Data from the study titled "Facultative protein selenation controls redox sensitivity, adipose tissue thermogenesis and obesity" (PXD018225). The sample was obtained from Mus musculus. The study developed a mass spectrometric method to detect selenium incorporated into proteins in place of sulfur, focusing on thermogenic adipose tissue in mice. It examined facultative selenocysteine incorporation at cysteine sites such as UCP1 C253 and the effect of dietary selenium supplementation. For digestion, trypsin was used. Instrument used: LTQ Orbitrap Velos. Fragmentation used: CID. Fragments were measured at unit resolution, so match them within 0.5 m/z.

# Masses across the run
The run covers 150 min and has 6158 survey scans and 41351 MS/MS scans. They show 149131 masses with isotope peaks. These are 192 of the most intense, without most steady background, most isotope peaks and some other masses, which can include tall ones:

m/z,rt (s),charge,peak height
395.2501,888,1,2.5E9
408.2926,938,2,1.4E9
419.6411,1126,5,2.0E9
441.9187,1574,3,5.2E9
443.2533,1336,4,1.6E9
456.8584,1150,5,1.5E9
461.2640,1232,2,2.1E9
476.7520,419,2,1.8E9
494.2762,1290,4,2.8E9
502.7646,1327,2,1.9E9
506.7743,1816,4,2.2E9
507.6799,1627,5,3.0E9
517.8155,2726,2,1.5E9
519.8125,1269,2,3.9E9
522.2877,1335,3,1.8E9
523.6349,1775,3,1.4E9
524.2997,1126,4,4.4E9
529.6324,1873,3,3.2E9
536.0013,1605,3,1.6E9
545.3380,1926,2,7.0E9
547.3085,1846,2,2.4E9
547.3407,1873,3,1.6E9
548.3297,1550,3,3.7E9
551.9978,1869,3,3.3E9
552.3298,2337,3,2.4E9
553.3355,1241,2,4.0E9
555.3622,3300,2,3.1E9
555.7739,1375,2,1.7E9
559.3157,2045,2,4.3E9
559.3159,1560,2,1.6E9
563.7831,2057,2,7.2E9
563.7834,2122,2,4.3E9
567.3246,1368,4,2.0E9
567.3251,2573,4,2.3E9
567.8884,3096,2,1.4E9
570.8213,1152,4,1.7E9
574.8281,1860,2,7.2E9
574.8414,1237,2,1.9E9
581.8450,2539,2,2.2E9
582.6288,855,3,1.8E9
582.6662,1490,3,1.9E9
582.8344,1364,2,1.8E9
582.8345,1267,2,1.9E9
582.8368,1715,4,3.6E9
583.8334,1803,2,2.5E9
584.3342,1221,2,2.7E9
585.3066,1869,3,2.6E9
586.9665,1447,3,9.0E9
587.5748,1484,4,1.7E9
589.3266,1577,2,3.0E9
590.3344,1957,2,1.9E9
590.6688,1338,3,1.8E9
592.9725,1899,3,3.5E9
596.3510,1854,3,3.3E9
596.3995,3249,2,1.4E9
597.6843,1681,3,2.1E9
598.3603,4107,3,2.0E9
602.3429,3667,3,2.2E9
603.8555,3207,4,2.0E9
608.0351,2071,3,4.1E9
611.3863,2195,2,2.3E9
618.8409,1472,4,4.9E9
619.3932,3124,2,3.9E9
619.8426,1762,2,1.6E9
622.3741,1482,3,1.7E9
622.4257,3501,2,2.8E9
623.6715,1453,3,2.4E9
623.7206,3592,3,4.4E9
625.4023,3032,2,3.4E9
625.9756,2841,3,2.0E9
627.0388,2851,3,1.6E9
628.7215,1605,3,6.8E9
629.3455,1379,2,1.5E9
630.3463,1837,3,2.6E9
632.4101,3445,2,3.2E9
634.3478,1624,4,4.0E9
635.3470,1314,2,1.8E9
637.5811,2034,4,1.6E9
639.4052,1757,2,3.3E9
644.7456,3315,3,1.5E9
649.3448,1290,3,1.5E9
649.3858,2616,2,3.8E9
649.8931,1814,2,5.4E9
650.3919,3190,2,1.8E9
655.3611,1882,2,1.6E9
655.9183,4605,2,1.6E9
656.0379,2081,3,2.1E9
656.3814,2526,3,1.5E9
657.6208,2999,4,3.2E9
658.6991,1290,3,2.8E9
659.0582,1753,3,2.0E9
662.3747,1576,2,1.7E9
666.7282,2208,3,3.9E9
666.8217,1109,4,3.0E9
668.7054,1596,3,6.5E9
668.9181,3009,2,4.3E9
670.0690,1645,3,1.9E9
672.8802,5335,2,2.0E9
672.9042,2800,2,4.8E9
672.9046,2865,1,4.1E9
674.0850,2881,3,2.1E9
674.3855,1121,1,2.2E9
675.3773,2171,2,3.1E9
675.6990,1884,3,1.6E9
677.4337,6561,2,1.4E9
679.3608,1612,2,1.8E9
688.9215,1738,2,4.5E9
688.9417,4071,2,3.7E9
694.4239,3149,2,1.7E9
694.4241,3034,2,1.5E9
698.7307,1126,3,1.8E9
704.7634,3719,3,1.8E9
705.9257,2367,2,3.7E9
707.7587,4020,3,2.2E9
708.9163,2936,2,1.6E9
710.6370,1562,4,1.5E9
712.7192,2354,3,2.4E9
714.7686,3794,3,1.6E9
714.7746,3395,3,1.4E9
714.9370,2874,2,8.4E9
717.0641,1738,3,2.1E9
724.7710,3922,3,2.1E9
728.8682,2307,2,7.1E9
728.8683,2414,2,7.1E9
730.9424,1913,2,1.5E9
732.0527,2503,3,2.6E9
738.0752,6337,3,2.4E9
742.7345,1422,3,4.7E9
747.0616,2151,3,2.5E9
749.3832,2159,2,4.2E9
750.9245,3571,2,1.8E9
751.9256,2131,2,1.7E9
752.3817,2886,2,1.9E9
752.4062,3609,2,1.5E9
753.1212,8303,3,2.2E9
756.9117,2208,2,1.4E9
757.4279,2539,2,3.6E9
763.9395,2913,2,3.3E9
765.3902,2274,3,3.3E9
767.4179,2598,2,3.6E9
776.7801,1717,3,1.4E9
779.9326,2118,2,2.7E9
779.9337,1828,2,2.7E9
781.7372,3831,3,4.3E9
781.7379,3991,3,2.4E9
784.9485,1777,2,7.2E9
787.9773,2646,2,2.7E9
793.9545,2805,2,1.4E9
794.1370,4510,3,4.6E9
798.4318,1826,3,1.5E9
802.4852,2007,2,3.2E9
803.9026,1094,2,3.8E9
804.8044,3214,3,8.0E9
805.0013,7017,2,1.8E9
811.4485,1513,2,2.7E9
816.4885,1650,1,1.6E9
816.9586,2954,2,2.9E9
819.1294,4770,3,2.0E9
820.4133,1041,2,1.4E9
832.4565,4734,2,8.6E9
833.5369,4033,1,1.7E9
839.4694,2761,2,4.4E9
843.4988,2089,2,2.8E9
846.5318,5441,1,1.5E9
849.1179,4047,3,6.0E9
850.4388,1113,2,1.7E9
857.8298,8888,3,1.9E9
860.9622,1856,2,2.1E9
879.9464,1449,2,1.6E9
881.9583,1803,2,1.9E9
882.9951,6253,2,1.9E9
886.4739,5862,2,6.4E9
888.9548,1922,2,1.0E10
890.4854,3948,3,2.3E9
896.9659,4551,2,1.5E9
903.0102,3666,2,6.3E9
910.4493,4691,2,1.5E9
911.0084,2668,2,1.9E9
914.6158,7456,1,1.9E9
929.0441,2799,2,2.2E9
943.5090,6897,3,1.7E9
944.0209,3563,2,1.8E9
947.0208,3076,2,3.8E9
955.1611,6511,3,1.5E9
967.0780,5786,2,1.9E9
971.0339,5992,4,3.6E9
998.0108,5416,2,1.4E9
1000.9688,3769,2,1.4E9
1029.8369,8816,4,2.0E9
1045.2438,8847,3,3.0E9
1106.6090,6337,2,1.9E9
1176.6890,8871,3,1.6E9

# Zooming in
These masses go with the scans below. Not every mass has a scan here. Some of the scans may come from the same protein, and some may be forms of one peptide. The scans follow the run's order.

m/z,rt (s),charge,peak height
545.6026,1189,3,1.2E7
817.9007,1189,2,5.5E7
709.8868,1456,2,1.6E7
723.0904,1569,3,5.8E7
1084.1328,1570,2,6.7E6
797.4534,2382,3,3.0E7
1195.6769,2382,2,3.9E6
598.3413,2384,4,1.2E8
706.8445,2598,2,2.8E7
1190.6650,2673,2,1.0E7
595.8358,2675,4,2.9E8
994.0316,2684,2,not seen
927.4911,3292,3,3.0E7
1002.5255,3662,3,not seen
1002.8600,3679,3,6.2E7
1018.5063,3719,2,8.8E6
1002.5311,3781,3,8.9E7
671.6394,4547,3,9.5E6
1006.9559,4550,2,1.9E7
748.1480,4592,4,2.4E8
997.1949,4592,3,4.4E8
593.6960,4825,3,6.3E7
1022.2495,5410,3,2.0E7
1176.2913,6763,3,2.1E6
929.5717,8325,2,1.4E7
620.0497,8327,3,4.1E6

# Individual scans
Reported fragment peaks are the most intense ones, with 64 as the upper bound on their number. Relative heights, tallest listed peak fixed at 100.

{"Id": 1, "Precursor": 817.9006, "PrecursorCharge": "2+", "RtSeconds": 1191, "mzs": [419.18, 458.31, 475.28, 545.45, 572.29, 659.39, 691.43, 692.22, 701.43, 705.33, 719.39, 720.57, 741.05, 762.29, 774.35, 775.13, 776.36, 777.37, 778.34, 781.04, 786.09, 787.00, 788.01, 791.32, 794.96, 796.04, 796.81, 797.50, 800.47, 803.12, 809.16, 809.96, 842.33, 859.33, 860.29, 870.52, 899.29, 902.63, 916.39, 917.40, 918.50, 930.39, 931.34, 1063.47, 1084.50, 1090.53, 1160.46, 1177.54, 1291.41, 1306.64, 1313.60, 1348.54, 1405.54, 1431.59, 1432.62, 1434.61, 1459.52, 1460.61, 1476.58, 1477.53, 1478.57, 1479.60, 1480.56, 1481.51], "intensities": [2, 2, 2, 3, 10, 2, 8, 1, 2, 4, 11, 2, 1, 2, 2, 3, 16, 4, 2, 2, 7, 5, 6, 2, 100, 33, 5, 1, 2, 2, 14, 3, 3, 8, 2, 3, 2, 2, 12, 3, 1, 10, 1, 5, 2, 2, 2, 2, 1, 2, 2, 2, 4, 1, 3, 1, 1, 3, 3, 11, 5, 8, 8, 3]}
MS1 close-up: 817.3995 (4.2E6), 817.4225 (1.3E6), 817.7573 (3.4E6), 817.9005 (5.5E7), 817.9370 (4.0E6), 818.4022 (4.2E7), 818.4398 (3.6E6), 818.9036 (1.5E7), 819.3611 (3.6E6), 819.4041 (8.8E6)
Ion assignments: 705.33 -> y6+, 859.33 -> y8+ +PG, 916.39 -> y9+ +G, 1063.47 -> y10+ +F, 458.31 -> b4+, 572.29 -> b5+ +N, 719.39 -> b6+ +F, 776.36 -> b7+ +G, 930.39 -> b9+ +PG, 1084.50 -> b11+ +PG, 1313.60 -> b13+ +S(fo)N, 1460.61 -> b14+ +F, 842.33 -> y8-NH3+, 899.29 -> y9-NH3+, 691.43 -> a6+, 1432.62 -> a14+, 809.16 -> p-H2O++, 720.57 -> b6+ iso1, 777.37 -> b7+ iso1, 860.29 -> y8+ iso1, 917.40 -> y9+ iso1, 931.34 -> b9+ iso1
Sequences that fit:
1. (tmt)-GGGGNFGPGPGS(fo)NFR (90%)
Protein: Heterogeneous nuclear ribonucleoproteins A2/B1 (Hnrnpa2b1, O88569)

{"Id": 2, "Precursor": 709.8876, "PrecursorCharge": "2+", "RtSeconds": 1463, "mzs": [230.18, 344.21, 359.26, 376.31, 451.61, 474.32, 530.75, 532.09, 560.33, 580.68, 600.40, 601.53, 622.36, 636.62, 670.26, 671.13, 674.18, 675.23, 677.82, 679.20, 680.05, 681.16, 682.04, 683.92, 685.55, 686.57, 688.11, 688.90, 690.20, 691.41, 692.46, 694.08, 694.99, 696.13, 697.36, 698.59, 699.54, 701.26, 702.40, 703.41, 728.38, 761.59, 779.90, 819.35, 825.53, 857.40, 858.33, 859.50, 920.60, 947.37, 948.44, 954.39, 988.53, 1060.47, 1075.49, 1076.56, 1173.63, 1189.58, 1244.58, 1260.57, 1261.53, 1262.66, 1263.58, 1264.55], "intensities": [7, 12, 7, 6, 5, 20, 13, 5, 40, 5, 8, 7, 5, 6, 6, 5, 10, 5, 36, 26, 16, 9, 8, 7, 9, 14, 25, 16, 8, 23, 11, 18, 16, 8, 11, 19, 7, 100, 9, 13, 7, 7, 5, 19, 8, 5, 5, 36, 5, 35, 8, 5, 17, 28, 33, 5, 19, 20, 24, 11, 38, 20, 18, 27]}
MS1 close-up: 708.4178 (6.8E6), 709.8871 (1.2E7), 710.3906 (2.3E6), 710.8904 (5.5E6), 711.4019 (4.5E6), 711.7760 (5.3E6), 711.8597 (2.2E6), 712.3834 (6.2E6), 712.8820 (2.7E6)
Ion assignments: 359.26 -> y3+ +LAR, 600.40 -> y5+ +QI, 728.38 -> y6+ +Q, 859.50 -> y7+ +M, 988.53 -> y8+ +E, 1075.49 -> y9+ +S, 344.21 -> b1+ +(tmt)-N, 560.33 -> b3+ +SE, 691.41 -> b4+ +M, 819.35 -> b5+ +Q, 947.37 -> b6+ +Q, 1060.47 -> b7+ +I, 1173.63 -> b8+ +L, 1244.58 -> b9+ +A, 674.18 -> b4-NH3+, 701.26 -> p-H2O++, 675.23 -> b4-NH3+ iso1, 692.46 -> b4+ iso1, 948.44 -> b6+ iso1, 1076.56 -> y9+ iso1
Sequences that fit:
1. (tmt)-NSEMQQILAR (99%)
Protein: Nucleolar GTP-binding protein 2 (Gnl2, Q99LH1)

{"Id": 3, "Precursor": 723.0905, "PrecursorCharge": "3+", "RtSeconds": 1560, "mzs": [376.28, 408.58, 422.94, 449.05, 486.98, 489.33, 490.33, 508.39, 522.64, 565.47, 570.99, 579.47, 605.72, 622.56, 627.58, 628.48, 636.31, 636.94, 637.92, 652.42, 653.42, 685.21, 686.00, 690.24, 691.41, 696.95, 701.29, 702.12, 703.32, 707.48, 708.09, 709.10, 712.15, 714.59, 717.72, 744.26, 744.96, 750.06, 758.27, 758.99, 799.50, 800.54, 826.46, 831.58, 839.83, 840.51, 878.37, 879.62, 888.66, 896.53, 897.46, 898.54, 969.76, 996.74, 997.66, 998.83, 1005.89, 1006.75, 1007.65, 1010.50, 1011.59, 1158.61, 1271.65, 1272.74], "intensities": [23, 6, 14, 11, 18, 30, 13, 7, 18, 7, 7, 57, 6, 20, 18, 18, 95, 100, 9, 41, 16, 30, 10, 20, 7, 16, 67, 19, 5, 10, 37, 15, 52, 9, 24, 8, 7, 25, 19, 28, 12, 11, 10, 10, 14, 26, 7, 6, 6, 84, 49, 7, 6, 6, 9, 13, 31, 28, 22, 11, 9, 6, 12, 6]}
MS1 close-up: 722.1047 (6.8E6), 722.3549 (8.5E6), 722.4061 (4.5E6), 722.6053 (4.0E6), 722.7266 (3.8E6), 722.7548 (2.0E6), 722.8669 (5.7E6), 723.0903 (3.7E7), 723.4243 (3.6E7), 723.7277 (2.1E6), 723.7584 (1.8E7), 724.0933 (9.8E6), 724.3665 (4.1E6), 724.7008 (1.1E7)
Ion assignments: 376.28 -> y1+ +K(tmt), 489.33 -> y2+ +I, 652.42 -> y3+ +Y, 799.50 -> y4+ +F, 896.53 -> y5+ +P, 449.05 -> y5++, 1010.50 -> y6+ +N, 422.94 -> b3++ +(tmt)-K(tmt)QE, 486.98 -> b4++ +Q, 522.64 -> b5++ +A, 579.47 -> b6++ +N, 1271.65 -> b7+ +N, 636.31 -> b7++, 685.21 -> b8++ +P, 758.27 -> b9++ +F, 839.83 -> b10++ +Y, 826.46 -> b3-H2O+, 627.58 -> b7-H2O++, 490.33 -> y2+ iso1, 653.42 -> y3+ iso1, 897.46 -> y5+ iso1, 1272.74 -> b7+ iso1
Sequences that fit:
1. (tmt)-K(tmt)QEQANNPFYIK(tmt) (99%)
Protein: AP-3 complex subunit delta-1 (Ap3d1, O54774)

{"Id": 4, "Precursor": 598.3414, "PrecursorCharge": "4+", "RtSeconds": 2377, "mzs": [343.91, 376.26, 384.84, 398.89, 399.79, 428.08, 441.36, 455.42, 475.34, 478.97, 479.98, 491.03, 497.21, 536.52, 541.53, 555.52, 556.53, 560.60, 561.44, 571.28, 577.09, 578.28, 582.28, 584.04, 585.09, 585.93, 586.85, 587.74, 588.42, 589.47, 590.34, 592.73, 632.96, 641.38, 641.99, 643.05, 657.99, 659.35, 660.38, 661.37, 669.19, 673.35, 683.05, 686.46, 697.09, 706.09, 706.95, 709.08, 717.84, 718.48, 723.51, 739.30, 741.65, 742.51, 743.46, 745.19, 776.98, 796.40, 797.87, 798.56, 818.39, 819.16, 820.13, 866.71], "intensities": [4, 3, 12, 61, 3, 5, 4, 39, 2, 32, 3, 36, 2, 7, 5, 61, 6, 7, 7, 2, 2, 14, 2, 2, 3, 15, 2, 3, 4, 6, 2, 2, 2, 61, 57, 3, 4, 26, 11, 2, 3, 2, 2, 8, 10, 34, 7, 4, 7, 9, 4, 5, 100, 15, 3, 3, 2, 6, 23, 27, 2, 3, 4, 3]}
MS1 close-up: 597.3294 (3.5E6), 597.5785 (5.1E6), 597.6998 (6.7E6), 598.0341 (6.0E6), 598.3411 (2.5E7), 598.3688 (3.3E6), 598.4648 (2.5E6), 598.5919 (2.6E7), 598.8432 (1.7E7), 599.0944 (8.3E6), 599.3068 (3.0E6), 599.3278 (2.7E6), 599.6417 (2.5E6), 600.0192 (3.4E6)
Ion assignments: 589.47 -> y3+ +GK(tmt)R, 686.46 -> y4+ +P, 478.97 -> y7++ +AAQ, 641.38 -> y10++ +PLD, 706.09 -> y11++ +E, 741.65 -> y12++ +A, 797.87 -> y13++ +L, 578.28 -> y14+++ +H, 441.36 -> b2+ +(tmt)-NP, 588.42 -> b3+ +F, 659.35 -> b4+ +A, 796.40 -> b5+ +H, 398.89 -> b5++, 455.42 -> b6++ +L, 491.03 -> b7++ +A, 555.52 -> b8++ +E, 697.09 -> y11-H2O++, 590.34 -> y3+ iso1
Sequences that fit:
1. (tmt)-NPFAHLAEPLDAAQPGK(tmt)R (99%)
Protein: Cytoplasmic aconitate hydratase (Aco1, P28271)

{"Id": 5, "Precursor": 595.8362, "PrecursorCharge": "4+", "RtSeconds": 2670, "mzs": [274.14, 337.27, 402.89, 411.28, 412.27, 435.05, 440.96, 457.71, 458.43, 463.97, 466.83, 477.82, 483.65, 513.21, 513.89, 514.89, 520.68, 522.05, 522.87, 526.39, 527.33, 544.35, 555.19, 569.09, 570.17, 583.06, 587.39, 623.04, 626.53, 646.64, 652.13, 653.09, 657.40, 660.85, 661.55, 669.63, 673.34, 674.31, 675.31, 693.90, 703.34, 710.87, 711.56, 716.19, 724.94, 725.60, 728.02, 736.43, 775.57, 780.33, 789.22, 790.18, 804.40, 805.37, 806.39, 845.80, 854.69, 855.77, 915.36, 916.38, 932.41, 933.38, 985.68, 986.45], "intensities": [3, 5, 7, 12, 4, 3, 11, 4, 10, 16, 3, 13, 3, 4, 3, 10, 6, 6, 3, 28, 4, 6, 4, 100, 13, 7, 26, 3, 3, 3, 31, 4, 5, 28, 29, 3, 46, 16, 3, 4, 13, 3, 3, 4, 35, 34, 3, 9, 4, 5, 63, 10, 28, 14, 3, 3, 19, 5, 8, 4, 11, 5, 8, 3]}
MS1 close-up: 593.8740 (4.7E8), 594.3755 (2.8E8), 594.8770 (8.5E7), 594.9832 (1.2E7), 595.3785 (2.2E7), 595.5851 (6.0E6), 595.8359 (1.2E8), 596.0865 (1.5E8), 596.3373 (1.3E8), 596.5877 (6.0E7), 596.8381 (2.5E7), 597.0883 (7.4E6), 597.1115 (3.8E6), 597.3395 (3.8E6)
Ion assignments: 274.14 -> y2+ +VR, 411.28 -> y3+ +H, 673.34 -> y5+ +FD, 804.40 -> y6+ +M, 932.41 -> y7+ +Q, 728.02 -> y12++, 544.35 -> b4+, 657.40 -> b5+ +L, 463.97 -> b7++ +IR, 569.09 -> b9++ +PL, 660.85 -> b11++ +PS, 724.94 -> b12++ +Q, 789.22 -> b13++ +Q, 854.69 -> b14++ +M, 985.68 -> b16++ +FD, 703.34 -> b17+++ +H, 736.43 -> b18+++ +V, 652.13 -> b11-H2O++, 526.39 -> y4+ or b4-H2O+, 412.27 -> y3+ iso1, 674.31 -> y5+ iso1, 805.37 -> y6+ iso1, 933.38 -> y7+ iso1
Sequences that fit:
1. (tmt)-VSGALIRPLPSQQMFDHVR (99%)
Protein: Protein disulfide-isomerase TMX3 (Tmx3, Q8BXZ1)

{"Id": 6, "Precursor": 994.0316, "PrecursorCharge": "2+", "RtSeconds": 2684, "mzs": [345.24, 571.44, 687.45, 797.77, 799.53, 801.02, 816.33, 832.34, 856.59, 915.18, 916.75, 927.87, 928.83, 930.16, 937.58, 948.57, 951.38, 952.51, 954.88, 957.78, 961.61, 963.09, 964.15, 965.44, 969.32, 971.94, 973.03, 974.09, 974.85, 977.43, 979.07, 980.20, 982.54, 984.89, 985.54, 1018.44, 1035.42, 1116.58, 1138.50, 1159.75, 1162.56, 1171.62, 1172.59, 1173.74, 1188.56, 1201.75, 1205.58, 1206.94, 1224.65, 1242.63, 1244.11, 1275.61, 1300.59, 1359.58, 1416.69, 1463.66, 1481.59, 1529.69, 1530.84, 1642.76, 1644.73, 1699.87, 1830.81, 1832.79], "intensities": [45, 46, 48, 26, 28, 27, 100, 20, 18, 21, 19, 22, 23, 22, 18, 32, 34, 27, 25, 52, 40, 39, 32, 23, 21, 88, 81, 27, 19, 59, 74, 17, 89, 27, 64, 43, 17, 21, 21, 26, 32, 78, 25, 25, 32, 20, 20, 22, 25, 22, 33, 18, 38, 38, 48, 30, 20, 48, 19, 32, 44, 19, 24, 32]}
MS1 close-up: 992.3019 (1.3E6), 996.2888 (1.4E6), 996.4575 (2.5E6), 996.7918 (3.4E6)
Ion assignments: 687.45 -> y5+, 816.33 -> y6+ +E, 1018.44 -> y8+ +SD, 1188.56 -> y10+ +GI, 1359.58 -> y12+ +GN, 1416.69 -> y13+ +G, 1529.69 -> y14+ +L, 1642.76 -> y15+ +I, 345.24 -> b1+ +(tmt)-D, 571.44 -> b3+ +IL, 799.53 -> b6+ +GGN, 856.59 -> b7+ +G, 1171.62 -> b10+ +ISD, 1300.59 -> b11+ +E, 1463.66 -> b12+ +Y, 801.02 -> b13++ +H, 1699.87 -> b14+ +V, 984.89 -> p-H2O++, 1172.59 -> b10+ iso1, 1530.84 -> y14+ iso1
Sequences that fit:
1. (tmt)-DILGGNGISDEYHVIR (99%)
Protein: Glutaryl-CoA dehydrogenase, mitochondrial (Gcdh, Q60759)

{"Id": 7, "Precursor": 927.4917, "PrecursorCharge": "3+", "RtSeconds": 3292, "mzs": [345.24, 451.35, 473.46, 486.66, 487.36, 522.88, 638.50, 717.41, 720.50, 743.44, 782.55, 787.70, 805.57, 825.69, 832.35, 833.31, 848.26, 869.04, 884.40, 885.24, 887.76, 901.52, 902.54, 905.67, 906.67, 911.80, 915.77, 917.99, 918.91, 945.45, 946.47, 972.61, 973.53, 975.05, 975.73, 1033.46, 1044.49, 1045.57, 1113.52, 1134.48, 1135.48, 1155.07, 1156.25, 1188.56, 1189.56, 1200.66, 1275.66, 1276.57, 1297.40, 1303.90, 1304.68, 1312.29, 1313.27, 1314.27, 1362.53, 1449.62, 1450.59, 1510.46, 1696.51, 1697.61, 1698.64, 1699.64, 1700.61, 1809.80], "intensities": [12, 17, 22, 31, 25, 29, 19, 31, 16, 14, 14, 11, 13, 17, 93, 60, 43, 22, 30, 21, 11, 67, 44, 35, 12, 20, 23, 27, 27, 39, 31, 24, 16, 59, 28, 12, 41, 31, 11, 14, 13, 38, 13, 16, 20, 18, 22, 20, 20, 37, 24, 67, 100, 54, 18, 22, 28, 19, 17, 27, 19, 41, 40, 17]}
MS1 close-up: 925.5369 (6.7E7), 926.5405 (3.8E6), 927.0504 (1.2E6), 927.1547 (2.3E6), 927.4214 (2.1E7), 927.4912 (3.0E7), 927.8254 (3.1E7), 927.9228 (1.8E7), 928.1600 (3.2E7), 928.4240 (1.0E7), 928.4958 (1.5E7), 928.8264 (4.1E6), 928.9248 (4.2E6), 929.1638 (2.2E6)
Ion assignments: 717.41 -> y4+, 901.52 -> y6+ +PS, 451.35 -> y6++, 972.61 -> y7+ +A, 1188.56 -> y9+ +SE, 1275.66 -> y10+ +S, 638.50 -> y10++, 1449.62 -> y12+ +SS, 825.69 -> y14++ +SL, 869.04 -> y15++ +S, 918.91 -> y16++ +V, 975.05 -> y17++ +L, 832.35 -> b5+, 945.45 -> b6+ +L, 473.46 -> b6++, 1044.49 -> b7+ +V, 522.88 -> b7++, 1303.90 -> b21++, 1113.52 -> b8-H2O+, 1200.66 -> b9-H2O+, 833.31 -> b5+ iso1, 902.54 -> y6+ iso1, 973.53 -> y7+ iso1, 1045.57 -> b7+ iso1, 1276.57 -> y10+ iso1
Sequences that fit:
1. (tmt)-Q(-nh3)NYVDLVSSLSSSSEAPSQGK(tmt)R (45%)
2. (tmt)-QN(-nh3)YVDLVSSLSSSSEAPSQGK(tmt)R (25%)
Protein: Enoyl-CoA delta isomerase 2 (Eci2, Q9WUR2), if the peptide is right

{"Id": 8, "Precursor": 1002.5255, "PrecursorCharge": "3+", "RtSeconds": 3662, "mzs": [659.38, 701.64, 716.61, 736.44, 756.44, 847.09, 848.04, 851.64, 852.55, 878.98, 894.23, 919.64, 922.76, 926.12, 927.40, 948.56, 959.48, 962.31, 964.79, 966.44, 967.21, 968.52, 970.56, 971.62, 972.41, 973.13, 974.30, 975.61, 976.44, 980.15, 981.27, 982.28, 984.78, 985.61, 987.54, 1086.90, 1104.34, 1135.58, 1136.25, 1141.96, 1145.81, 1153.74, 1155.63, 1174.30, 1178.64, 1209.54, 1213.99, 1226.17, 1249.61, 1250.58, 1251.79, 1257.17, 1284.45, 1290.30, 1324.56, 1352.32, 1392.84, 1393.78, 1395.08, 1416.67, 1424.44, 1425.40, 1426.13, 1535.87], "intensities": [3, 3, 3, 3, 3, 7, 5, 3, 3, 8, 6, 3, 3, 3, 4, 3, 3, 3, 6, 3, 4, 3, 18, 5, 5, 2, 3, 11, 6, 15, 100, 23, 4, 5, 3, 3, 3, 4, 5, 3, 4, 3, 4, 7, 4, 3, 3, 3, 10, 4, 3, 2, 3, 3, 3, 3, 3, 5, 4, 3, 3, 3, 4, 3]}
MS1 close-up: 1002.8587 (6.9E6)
Ion assignments: 736.44 -> y4+, 851.64 -> y5+ +D, 964.79 -> y6+ +L, 852.55 -> y11++, 926.12 -> y12++ +M(ox), 1145.81 -> y15++ +PC(nem)N, 1174.30 -> y16++ +G, 659.38 -> b4+, 1155.63 -> b8+, 878.98 -> b11++ +M(ox)PK(tmt), 1249.61 -> y9+ or b18-H2O++
Sequences that fit:
1. (tmt)-QATEGPC(nem)NM(ox)PK(tmt)PGMLDFVNK(tmt) (99%)
Protein: Enoyl-CoA delta isomerase 2 (Eci2, Q9WUR2)

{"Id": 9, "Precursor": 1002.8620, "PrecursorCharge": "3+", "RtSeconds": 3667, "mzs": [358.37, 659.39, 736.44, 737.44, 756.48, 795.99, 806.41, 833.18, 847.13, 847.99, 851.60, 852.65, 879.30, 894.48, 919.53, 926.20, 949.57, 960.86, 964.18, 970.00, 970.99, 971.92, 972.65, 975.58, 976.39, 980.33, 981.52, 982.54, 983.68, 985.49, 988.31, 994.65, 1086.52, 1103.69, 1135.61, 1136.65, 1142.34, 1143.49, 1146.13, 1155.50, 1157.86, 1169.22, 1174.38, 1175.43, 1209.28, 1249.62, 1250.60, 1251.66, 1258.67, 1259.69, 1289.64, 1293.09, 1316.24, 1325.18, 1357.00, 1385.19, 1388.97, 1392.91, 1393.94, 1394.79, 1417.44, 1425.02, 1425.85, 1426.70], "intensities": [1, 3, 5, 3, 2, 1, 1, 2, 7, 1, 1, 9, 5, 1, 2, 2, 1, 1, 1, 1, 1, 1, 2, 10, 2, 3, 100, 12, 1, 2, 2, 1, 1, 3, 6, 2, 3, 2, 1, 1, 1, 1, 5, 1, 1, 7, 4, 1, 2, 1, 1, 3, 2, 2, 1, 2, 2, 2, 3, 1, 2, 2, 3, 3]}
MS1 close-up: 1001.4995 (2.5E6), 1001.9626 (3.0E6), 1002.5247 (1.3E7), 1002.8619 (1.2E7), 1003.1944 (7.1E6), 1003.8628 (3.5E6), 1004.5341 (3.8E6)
Ion assignments: 736.44 -> y4+, 852.65 -> y11++, 1174.38 -> y16++, 659.39 -> b4+, 879.30 -> b11++, 737.44 -> y4+ iso1
Sequences that fit:
1. (tmt)-QATEGPC(nem)NM(ox)PK(tmt)PGMLDFVNK(tmt) at M+1 (85%)
Protein: Enoyl-CoA delta isomerase 2 (Eci2, Q9WUR2)

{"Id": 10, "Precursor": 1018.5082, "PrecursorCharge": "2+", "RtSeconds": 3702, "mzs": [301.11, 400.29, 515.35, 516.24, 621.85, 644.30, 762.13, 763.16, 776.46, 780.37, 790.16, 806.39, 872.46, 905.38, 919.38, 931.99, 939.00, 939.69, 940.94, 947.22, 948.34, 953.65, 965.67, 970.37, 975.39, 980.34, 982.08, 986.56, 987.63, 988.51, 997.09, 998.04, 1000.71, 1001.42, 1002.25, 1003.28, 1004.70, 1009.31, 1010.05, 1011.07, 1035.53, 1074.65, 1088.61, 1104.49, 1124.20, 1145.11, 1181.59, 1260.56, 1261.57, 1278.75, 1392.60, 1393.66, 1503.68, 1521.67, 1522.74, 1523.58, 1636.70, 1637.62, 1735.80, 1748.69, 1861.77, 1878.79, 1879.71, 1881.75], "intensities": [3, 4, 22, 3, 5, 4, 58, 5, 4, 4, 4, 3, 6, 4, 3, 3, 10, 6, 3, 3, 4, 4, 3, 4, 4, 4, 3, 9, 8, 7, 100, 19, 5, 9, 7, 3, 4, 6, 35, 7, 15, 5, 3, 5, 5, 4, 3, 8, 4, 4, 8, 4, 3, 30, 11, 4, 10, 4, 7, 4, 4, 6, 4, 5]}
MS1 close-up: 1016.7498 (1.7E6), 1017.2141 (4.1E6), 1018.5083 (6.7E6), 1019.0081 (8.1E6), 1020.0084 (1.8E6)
Ion assignments: 776.46 -> y5+, 948.34 -> y7+ +TA, 1035.53 -> y8+ +S, 1392.60 -> y11+ +NNE, 1521.67 -> y12+ +E, 1636.70 -> y13+ +D, 1735.80 -> y14+ +V, 301.11 -> b1+ +(tmt)-A, 400.29 -> b2+ +V, 515.35 -> b3+ +D, 644.30 -> b4+ +E, 872.46 -> b6+ +NN, 1001.42 -> b7+ +E, 1088.61 -> b8+ +S, 1260.56 -> b10+ +TA, 1748.69 -> b13+ +C(nem)FL, 1861.77 -> b14+ +I, 1503.68 -> y12-H2O+, 516.24 -> b3+ iso1, 1002.25 -> b7+ iso1, 1393.66 -> y11+ iso1, 1522.74 -> y12+ iso1, 1637.62 -> y13+ iso1
Sequences that fit:
1. (tmt)-AVDENNESTAC(nem)FLIR (99%)
Protein: Rabankyrin-5 (Ankfy1, Q810B6)

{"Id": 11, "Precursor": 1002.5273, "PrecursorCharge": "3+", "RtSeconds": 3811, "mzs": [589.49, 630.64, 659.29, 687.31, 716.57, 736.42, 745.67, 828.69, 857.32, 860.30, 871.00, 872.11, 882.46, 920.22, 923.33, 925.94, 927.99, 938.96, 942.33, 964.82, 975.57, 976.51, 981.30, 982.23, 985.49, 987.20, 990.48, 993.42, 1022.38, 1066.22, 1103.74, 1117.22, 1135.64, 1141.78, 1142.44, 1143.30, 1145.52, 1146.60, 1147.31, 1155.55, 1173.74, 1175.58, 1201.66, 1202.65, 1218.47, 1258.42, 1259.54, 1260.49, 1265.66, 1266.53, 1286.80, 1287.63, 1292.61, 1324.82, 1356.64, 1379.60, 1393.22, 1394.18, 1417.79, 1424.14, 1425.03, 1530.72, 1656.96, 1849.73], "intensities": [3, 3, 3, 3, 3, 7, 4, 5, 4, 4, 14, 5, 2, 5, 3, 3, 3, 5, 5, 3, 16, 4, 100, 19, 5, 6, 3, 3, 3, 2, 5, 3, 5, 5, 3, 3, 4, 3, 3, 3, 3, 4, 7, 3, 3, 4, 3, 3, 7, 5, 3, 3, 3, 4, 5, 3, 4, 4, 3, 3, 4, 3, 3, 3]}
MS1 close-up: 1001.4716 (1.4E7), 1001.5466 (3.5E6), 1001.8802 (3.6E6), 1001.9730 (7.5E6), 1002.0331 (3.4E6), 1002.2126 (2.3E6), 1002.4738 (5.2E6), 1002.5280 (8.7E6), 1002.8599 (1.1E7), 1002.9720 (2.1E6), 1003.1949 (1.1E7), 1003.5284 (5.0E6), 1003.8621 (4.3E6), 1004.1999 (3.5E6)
Same precursor as scan 8, but 2 min later. A modification may sit on another residue here, which would move the fragments between the two sites. The peaks in common include that scan's b4+, b8+, y4+, y12++ and y15++.
Ion assignments: 589.49 -> y3+ +VNK(tmt), 736.42 -> y4+ +F, 1265.66 -> y9+, 925.94 -> y12++ +MPK(tmt), 1145.52 -> y15++ +PC(nem)N, 1324.82 -> y19++, 659.29 -> b4+, 716.57 -> b5+ +G, 1155.55 -> b8+ +PC(nem)N, 871.00 -> b11++ +MPK(tmt), 1135.64 -> b16++, 1266.53 -> y9+ iso1
Sequences that fit:
1. (tmt)-QATEGPC(nem)NMPK(tmt)PGM(ox)LDFVNK(tmt) (98%)
Protein: Enoyl-CoA delta isomerase 2 (Eci2, Q9WUR2)

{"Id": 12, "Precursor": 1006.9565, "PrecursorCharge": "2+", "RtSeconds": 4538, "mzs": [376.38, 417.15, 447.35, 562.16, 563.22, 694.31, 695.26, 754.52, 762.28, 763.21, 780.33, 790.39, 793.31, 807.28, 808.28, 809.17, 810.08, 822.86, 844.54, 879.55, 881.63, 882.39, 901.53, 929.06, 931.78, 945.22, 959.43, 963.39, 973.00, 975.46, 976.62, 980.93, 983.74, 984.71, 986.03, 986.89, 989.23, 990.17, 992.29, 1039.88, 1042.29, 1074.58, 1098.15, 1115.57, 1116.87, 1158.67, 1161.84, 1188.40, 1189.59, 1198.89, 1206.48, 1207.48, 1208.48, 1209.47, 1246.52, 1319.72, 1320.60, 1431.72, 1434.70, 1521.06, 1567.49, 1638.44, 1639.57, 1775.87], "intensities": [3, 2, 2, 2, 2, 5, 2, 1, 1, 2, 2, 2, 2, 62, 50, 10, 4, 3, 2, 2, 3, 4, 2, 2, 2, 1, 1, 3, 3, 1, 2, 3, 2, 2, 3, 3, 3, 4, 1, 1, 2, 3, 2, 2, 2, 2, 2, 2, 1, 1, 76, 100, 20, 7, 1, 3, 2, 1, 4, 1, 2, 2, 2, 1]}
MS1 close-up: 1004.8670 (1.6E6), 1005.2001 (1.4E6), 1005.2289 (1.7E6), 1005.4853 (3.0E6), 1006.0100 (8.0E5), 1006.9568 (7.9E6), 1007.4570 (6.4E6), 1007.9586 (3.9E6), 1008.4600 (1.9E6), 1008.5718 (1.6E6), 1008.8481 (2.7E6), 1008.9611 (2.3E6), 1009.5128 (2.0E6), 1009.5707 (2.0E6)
Ion assignments: 376.38 -> y1+ +K(tmt), 881.63 -> y6+, 1206.48 -> y8+ +PC(nem), 1319.72 -> y9+ +I, 694.31 -> b5+, 807.28 -> b6+ +I, 563.22 -> b4-NH3+, 695.26 -> b5+ iso1
Sequences that fit:
1. C(nem)TSYNIPC(nem)TSDMAK(tmt) (99%)
Protein: SEC24 homolog C, COPII coat complex component (Sec24c, G3X972)

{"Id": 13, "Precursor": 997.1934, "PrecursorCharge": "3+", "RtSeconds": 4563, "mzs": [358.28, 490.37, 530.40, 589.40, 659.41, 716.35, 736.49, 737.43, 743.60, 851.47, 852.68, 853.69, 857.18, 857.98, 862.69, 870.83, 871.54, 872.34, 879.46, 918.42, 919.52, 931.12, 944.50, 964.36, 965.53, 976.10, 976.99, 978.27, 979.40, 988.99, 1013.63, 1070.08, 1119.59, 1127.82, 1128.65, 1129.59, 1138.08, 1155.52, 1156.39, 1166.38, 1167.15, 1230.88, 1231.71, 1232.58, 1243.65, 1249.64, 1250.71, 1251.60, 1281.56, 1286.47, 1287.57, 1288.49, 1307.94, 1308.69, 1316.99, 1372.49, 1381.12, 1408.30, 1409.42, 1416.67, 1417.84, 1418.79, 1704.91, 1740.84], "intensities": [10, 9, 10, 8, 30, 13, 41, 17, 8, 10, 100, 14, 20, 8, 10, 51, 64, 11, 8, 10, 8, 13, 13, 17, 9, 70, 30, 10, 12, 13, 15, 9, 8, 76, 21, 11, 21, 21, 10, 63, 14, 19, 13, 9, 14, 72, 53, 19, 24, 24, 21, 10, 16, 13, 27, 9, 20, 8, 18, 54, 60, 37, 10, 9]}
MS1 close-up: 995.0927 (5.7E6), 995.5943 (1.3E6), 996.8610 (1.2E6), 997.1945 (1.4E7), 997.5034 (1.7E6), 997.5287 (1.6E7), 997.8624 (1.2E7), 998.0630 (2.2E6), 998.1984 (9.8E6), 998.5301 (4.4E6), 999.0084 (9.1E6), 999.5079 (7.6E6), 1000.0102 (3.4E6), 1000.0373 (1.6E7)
Against scan 8, this peptide measures about 16.00 Da lighter. Shared peaks include that scan's b4+, b8+, y4+, y5+ and y11++. Moved by the same mass, divided by the ion's charge: scan 8's b11++ to 870.83, y12++ to 918.42, y15++ to 1138.08, y16++ to 1166.38.
Ion assignments: 490.37 -> y2+ +NK(tmt), 589.40 -> y3+ +V, 736.49 -> y4+ +F, 851.47 -> y5+ +D, 1249.64 -> y9+, 852.68 -> y11++ +PK(tmt), 918.42 -> y12++ +M, 1138.08 -> y15++ +PC(nem)N, 1166.38 -> y16++ +G, 1230.88 -> y17++ +E, 1281.56 -> y18++ +T, 1316.99 -> y19++ +A, 530.40 -> b3+ +(tmt)-QAT, 659.41 -> b4+ +E, 716.35 -> b5+ +G, 1155.52 -> b8+ +PC(nem)N, 1286.47 -> b9+ +M, 1740.84 -> b11+ +PK(tmt), 870.83 -> b11++, 1013.63 -> b14++ +PGM, 1070.08 -> b15++ +L, 1127.82 -> b16++ +D, 358.28 -> b1+ or y1-H2O+, 1307.94 -> b19++ or y19-H2O++, 737.43 -> y4+ iso1, 1156.39 -> b8+ iso1, 1287.57 -> b9+ iso1
Sequences that fit:
1. (tmt)-QATEGPC(nem)NMPK(tmt)PGMLDFVNK(tmt) (99%)
Protein: Enoyl-CoA delta isomerase 2 (Eci2, Q9WUR2)

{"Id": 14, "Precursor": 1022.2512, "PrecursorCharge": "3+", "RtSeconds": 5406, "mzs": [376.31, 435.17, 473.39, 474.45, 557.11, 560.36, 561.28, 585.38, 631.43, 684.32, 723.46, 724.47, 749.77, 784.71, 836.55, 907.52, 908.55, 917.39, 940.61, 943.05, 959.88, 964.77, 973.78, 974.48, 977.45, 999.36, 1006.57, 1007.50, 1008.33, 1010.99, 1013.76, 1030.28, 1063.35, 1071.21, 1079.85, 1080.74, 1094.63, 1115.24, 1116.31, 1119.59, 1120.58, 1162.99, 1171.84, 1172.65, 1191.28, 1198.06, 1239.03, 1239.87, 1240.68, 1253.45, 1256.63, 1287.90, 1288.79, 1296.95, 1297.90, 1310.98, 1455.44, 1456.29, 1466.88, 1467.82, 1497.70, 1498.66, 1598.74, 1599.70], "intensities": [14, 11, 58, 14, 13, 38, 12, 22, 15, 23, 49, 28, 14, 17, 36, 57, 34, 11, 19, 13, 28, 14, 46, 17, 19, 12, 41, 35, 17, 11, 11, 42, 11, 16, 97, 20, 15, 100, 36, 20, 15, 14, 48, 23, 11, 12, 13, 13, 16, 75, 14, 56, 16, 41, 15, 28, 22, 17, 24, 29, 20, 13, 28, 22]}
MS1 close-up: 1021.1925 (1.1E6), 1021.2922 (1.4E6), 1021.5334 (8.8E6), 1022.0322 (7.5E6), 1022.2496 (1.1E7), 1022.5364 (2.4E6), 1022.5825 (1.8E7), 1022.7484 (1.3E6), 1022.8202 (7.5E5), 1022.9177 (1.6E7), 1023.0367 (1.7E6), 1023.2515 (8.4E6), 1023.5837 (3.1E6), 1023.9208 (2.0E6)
Ion assignments: 376.31 -> y1+ +K(tmt), 473.39 -> y2+ +P, 560.36 -> y3+ +S, 723.46 -> y4+ +Y, 836.55 -> y5+ +L, 907.52 -> y6+ +A, 1006.57 -> y7+ +V, 1119.59 -> y8+ +L, 1256.63 -> y9+ +H, 1466.88 -> y11+ +PL, 784.71 -> y12++ +T, 977.45 -> y16++, 1063.35 -> y18++ +TA, 1191.28 -> y21++ +NAA, 585.38 -> b4+, 684.32 -> b5+ +V, 940.61 -> b8+ +NAA, 1497.70 -> b14+, 1598.74 -> b15+ +T, 973.78 -> b18++ +PLH, 1030.28 -> b19++ +L, 1079.85 -> b20++ +V, 1115.24 -> b21++ +A, 1171.84 -> b22++ +L, 1253.45 -> b23++ +Y, 1296.95 -> b24++ +S, 1094.63 -> b10-H2O+, 1287.90 -> b24-H2O++, 1240.68 -> b12+ or y22++, 474.45 -> y2+ iso1, 561.28 -> y3+ iso1, 724.47 -> y4+ iso1, 908.55 -> y6+ iso1, 1120.58 -> y8+ iso1, 1498.66 -> b14+ iso1, 1599.70 -> b15+ iso1
Sequences that fit:
1. (tmt)-NGALVNAATAGAQETPLHLVALYSPK(tmt) (99%)
Protein: Rabankyrin-5 (Ankfy1, Q810B6)

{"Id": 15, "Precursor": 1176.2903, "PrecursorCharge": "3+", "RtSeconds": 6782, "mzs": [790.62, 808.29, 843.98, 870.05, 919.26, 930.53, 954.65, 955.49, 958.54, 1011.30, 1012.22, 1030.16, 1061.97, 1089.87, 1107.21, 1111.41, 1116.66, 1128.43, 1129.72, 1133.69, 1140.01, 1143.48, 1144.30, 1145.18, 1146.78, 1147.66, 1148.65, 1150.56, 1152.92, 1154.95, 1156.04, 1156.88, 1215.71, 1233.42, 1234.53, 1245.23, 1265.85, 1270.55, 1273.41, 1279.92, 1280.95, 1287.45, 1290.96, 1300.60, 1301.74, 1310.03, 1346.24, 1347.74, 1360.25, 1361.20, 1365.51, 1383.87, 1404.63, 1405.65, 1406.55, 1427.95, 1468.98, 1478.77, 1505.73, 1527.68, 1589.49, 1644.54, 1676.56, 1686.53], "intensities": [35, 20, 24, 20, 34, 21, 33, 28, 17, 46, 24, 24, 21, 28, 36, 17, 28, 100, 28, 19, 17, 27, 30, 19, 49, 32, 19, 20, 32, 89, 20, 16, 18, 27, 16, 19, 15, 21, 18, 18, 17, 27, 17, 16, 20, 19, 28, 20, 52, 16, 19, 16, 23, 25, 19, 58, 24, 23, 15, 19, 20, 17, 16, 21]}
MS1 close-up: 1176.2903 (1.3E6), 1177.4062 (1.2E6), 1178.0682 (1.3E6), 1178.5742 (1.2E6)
Ion assignments: 1233.42 -> y10+, 1301.74 -> b8+, 790.62 -> b10++ +YD, 919.26 -> b13++ +TGV, 954.65 -> b14++ +A, 1011.30 -> b15++ +L, 1089.87 -> b17++ +TG, 1146.78 -> b18++ +L, 1234.53 -> y10+ iso1
Sequences that fit:
1. (tmt)-K(tmt)DLSSPSQYDTGVALTGLSC(nem)FVTPDLAR at M+2 (50%)
Protein: AP-3 complex subunit delta-1 (Ap3d1, O54774), if the peptide is right

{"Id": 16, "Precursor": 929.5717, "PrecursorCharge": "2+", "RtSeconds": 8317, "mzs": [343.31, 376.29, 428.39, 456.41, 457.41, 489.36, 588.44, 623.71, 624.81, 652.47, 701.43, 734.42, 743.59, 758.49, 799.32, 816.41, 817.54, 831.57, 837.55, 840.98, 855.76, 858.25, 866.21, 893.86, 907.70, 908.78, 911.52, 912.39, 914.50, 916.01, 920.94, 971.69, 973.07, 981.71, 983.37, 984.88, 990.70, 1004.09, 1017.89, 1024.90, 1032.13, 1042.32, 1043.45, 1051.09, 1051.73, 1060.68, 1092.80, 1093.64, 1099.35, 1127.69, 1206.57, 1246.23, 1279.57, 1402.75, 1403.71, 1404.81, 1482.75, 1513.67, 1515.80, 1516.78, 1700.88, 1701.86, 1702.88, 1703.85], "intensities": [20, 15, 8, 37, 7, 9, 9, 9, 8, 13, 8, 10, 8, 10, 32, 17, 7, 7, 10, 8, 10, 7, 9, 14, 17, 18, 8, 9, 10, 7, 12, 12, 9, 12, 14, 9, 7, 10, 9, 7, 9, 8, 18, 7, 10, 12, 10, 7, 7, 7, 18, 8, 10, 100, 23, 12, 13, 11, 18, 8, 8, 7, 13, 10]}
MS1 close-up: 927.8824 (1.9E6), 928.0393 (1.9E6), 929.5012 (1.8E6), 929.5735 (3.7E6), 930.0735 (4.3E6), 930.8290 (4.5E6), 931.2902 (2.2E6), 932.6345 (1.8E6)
Ion assignments: 376.29 -> y1+ +K(tmt), 489.36 -> y2+ +L, 588.44 -> y3+ +V, 816.41 -> y4+ +C(nem), 1043.45 -> y6+ +LN, 1206.57 -> y7+ +Y, 1402.75 -> y9+ +PV, 1515.80 -> y10+ +L, 758.49 -> y10++, 343.31 -> b1+ +(tmt)-L, 456.41 -> b2+ +L, 652.47 -> b4+ +PV, 1482.75 -> b10+, 799.32 -> y4-NH3+, 428.39 -> a2+, 457.41 -> b2+ iso1, 817.54 -> y4+ iso1, 1403.71 -> y9+ iso1, 1516.78 -> y10+ iso1
Sequences that fit:
1. (tmt)-LLPVYLNC(nem)VLK(tmt) (99%)
Protein: SEC24 homolog C, COPII coat complex component (Sec24c, G3X972)

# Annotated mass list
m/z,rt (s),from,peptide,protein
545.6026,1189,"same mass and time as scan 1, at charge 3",(tmt)-GGGGNFGPGPGS(fo)NFR,Hnrnpa2b1
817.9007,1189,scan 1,(tmt)-GGGGNFGPGPGS(fo)NFR,Hnrnpa2b1
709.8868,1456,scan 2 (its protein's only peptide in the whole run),(tmt)-NSEMQQILAR,Gnl2 (rests on one peptide)
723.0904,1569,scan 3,(tmt)-K(tmt)QEQANNPFYIK(tmt),Ap3d1
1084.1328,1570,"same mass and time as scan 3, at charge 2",(tmt)-K(tmt)QEQANNPFYIK(tmt),Ap3d1
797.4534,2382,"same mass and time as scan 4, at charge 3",(tmt)-NPFAHLAEPLDAAQPGK(tmt)R,Aco1
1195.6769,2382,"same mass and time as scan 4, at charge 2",(tmt)-NPFAHLAEPLDAAQPGK(tmt)R,Aco1
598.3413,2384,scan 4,(tmt)-NPFAHLAEPLDAAQPGK(tmt)R,Aco1
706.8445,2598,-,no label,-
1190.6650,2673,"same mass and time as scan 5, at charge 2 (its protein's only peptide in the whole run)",(tmt)-VSGALIRPLPSQQMFDHVR,Tmx3 (rests on one peptide)
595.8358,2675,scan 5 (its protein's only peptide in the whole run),(tmt)-VSGALIRPLPSQQMFDHVR,Tmx3 (rests on one peptide)
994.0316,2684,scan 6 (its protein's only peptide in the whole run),(tmt)-DILGGNGISDEYHVIR,Gcdh (rests on one peptide)
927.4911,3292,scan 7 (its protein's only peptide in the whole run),(tmt)-Q(-nh3)NYVDLVSSLSSSSEAPSQGK(tmt)R (only a guess),"Eci2, if the peptide is right (rests on one peptide)"
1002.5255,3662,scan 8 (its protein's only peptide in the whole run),(tmt)-QATEGPC(nem)NM(ox)PK(tmt)PGMLDFVNK(tmt),Eci2 (rests on one peptide)
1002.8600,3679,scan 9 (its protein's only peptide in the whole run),(tmt)-QATEGPC(nem)NM(ox)PK(tmt)PGMLDFVNK(tmt) at M+1,Eci2 (rests on one peptide)
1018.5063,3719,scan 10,(tmt)-AVDENNESTAC(nem)FLIR,Ankfy1
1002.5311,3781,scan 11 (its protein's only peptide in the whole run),(tmt)-QATEGPC(nem)NMPK(tmt)PGM(ox)LDFVNK(tmt),Eci2 (rests on one peptide)
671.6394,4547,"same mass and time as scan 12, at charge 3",C(nem)TSYNIPC(nem)TSDMAK(tmt),Sec24c
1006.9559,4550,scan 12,C(nem)TSYNIPC(nem)TSDMAK(tmt),Sec24c
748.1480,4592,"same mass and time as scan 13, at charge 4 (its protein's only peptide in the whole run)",(tmt)-QATEGPC(nem)NMPK(tmt)PGMLDFVNK(tmt),Eci2 (rests on one peptide)
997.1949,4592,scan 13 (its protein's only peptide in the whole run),(tmt)-QATEGPC(nem)NMPK(tmt)PGMLDFVNK(tmt),Eci2 (rests on one peptide)
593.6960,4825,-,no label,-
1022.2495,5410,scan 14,(tmt)-NGALVNAATAGAQETPLHLVALYSPK(tmt),Ankfy1
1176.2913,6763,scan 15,(tmt)-K(tmt)DLSSPSQYDTGVALTGLSC(nem)FVTPDLAR at M+2 (uncertain),"Ap3d1, if the peptide is right"
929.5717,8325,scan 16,(tmt)-LLPVYLNC(nem)VLK(tmt),Sec24c
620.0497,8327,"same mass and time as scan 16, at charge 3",(tmt)-LLPVYLNC(nem)VLK(tmt),Sec24c

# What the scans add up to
- Scans 10 and 14: 2 peptides of Rabankyrin-5 (Ankfy1, Q810B6). These scans cover residues 311-336 and 732-746 of its 1169 residues.
- Scans 12 and 16: 2 peptides of SEC24 homolog C, COPII coat complex component (Sec24c, G3X972). These scans cover residues 378-391 and 905-915 of its 1096 residues.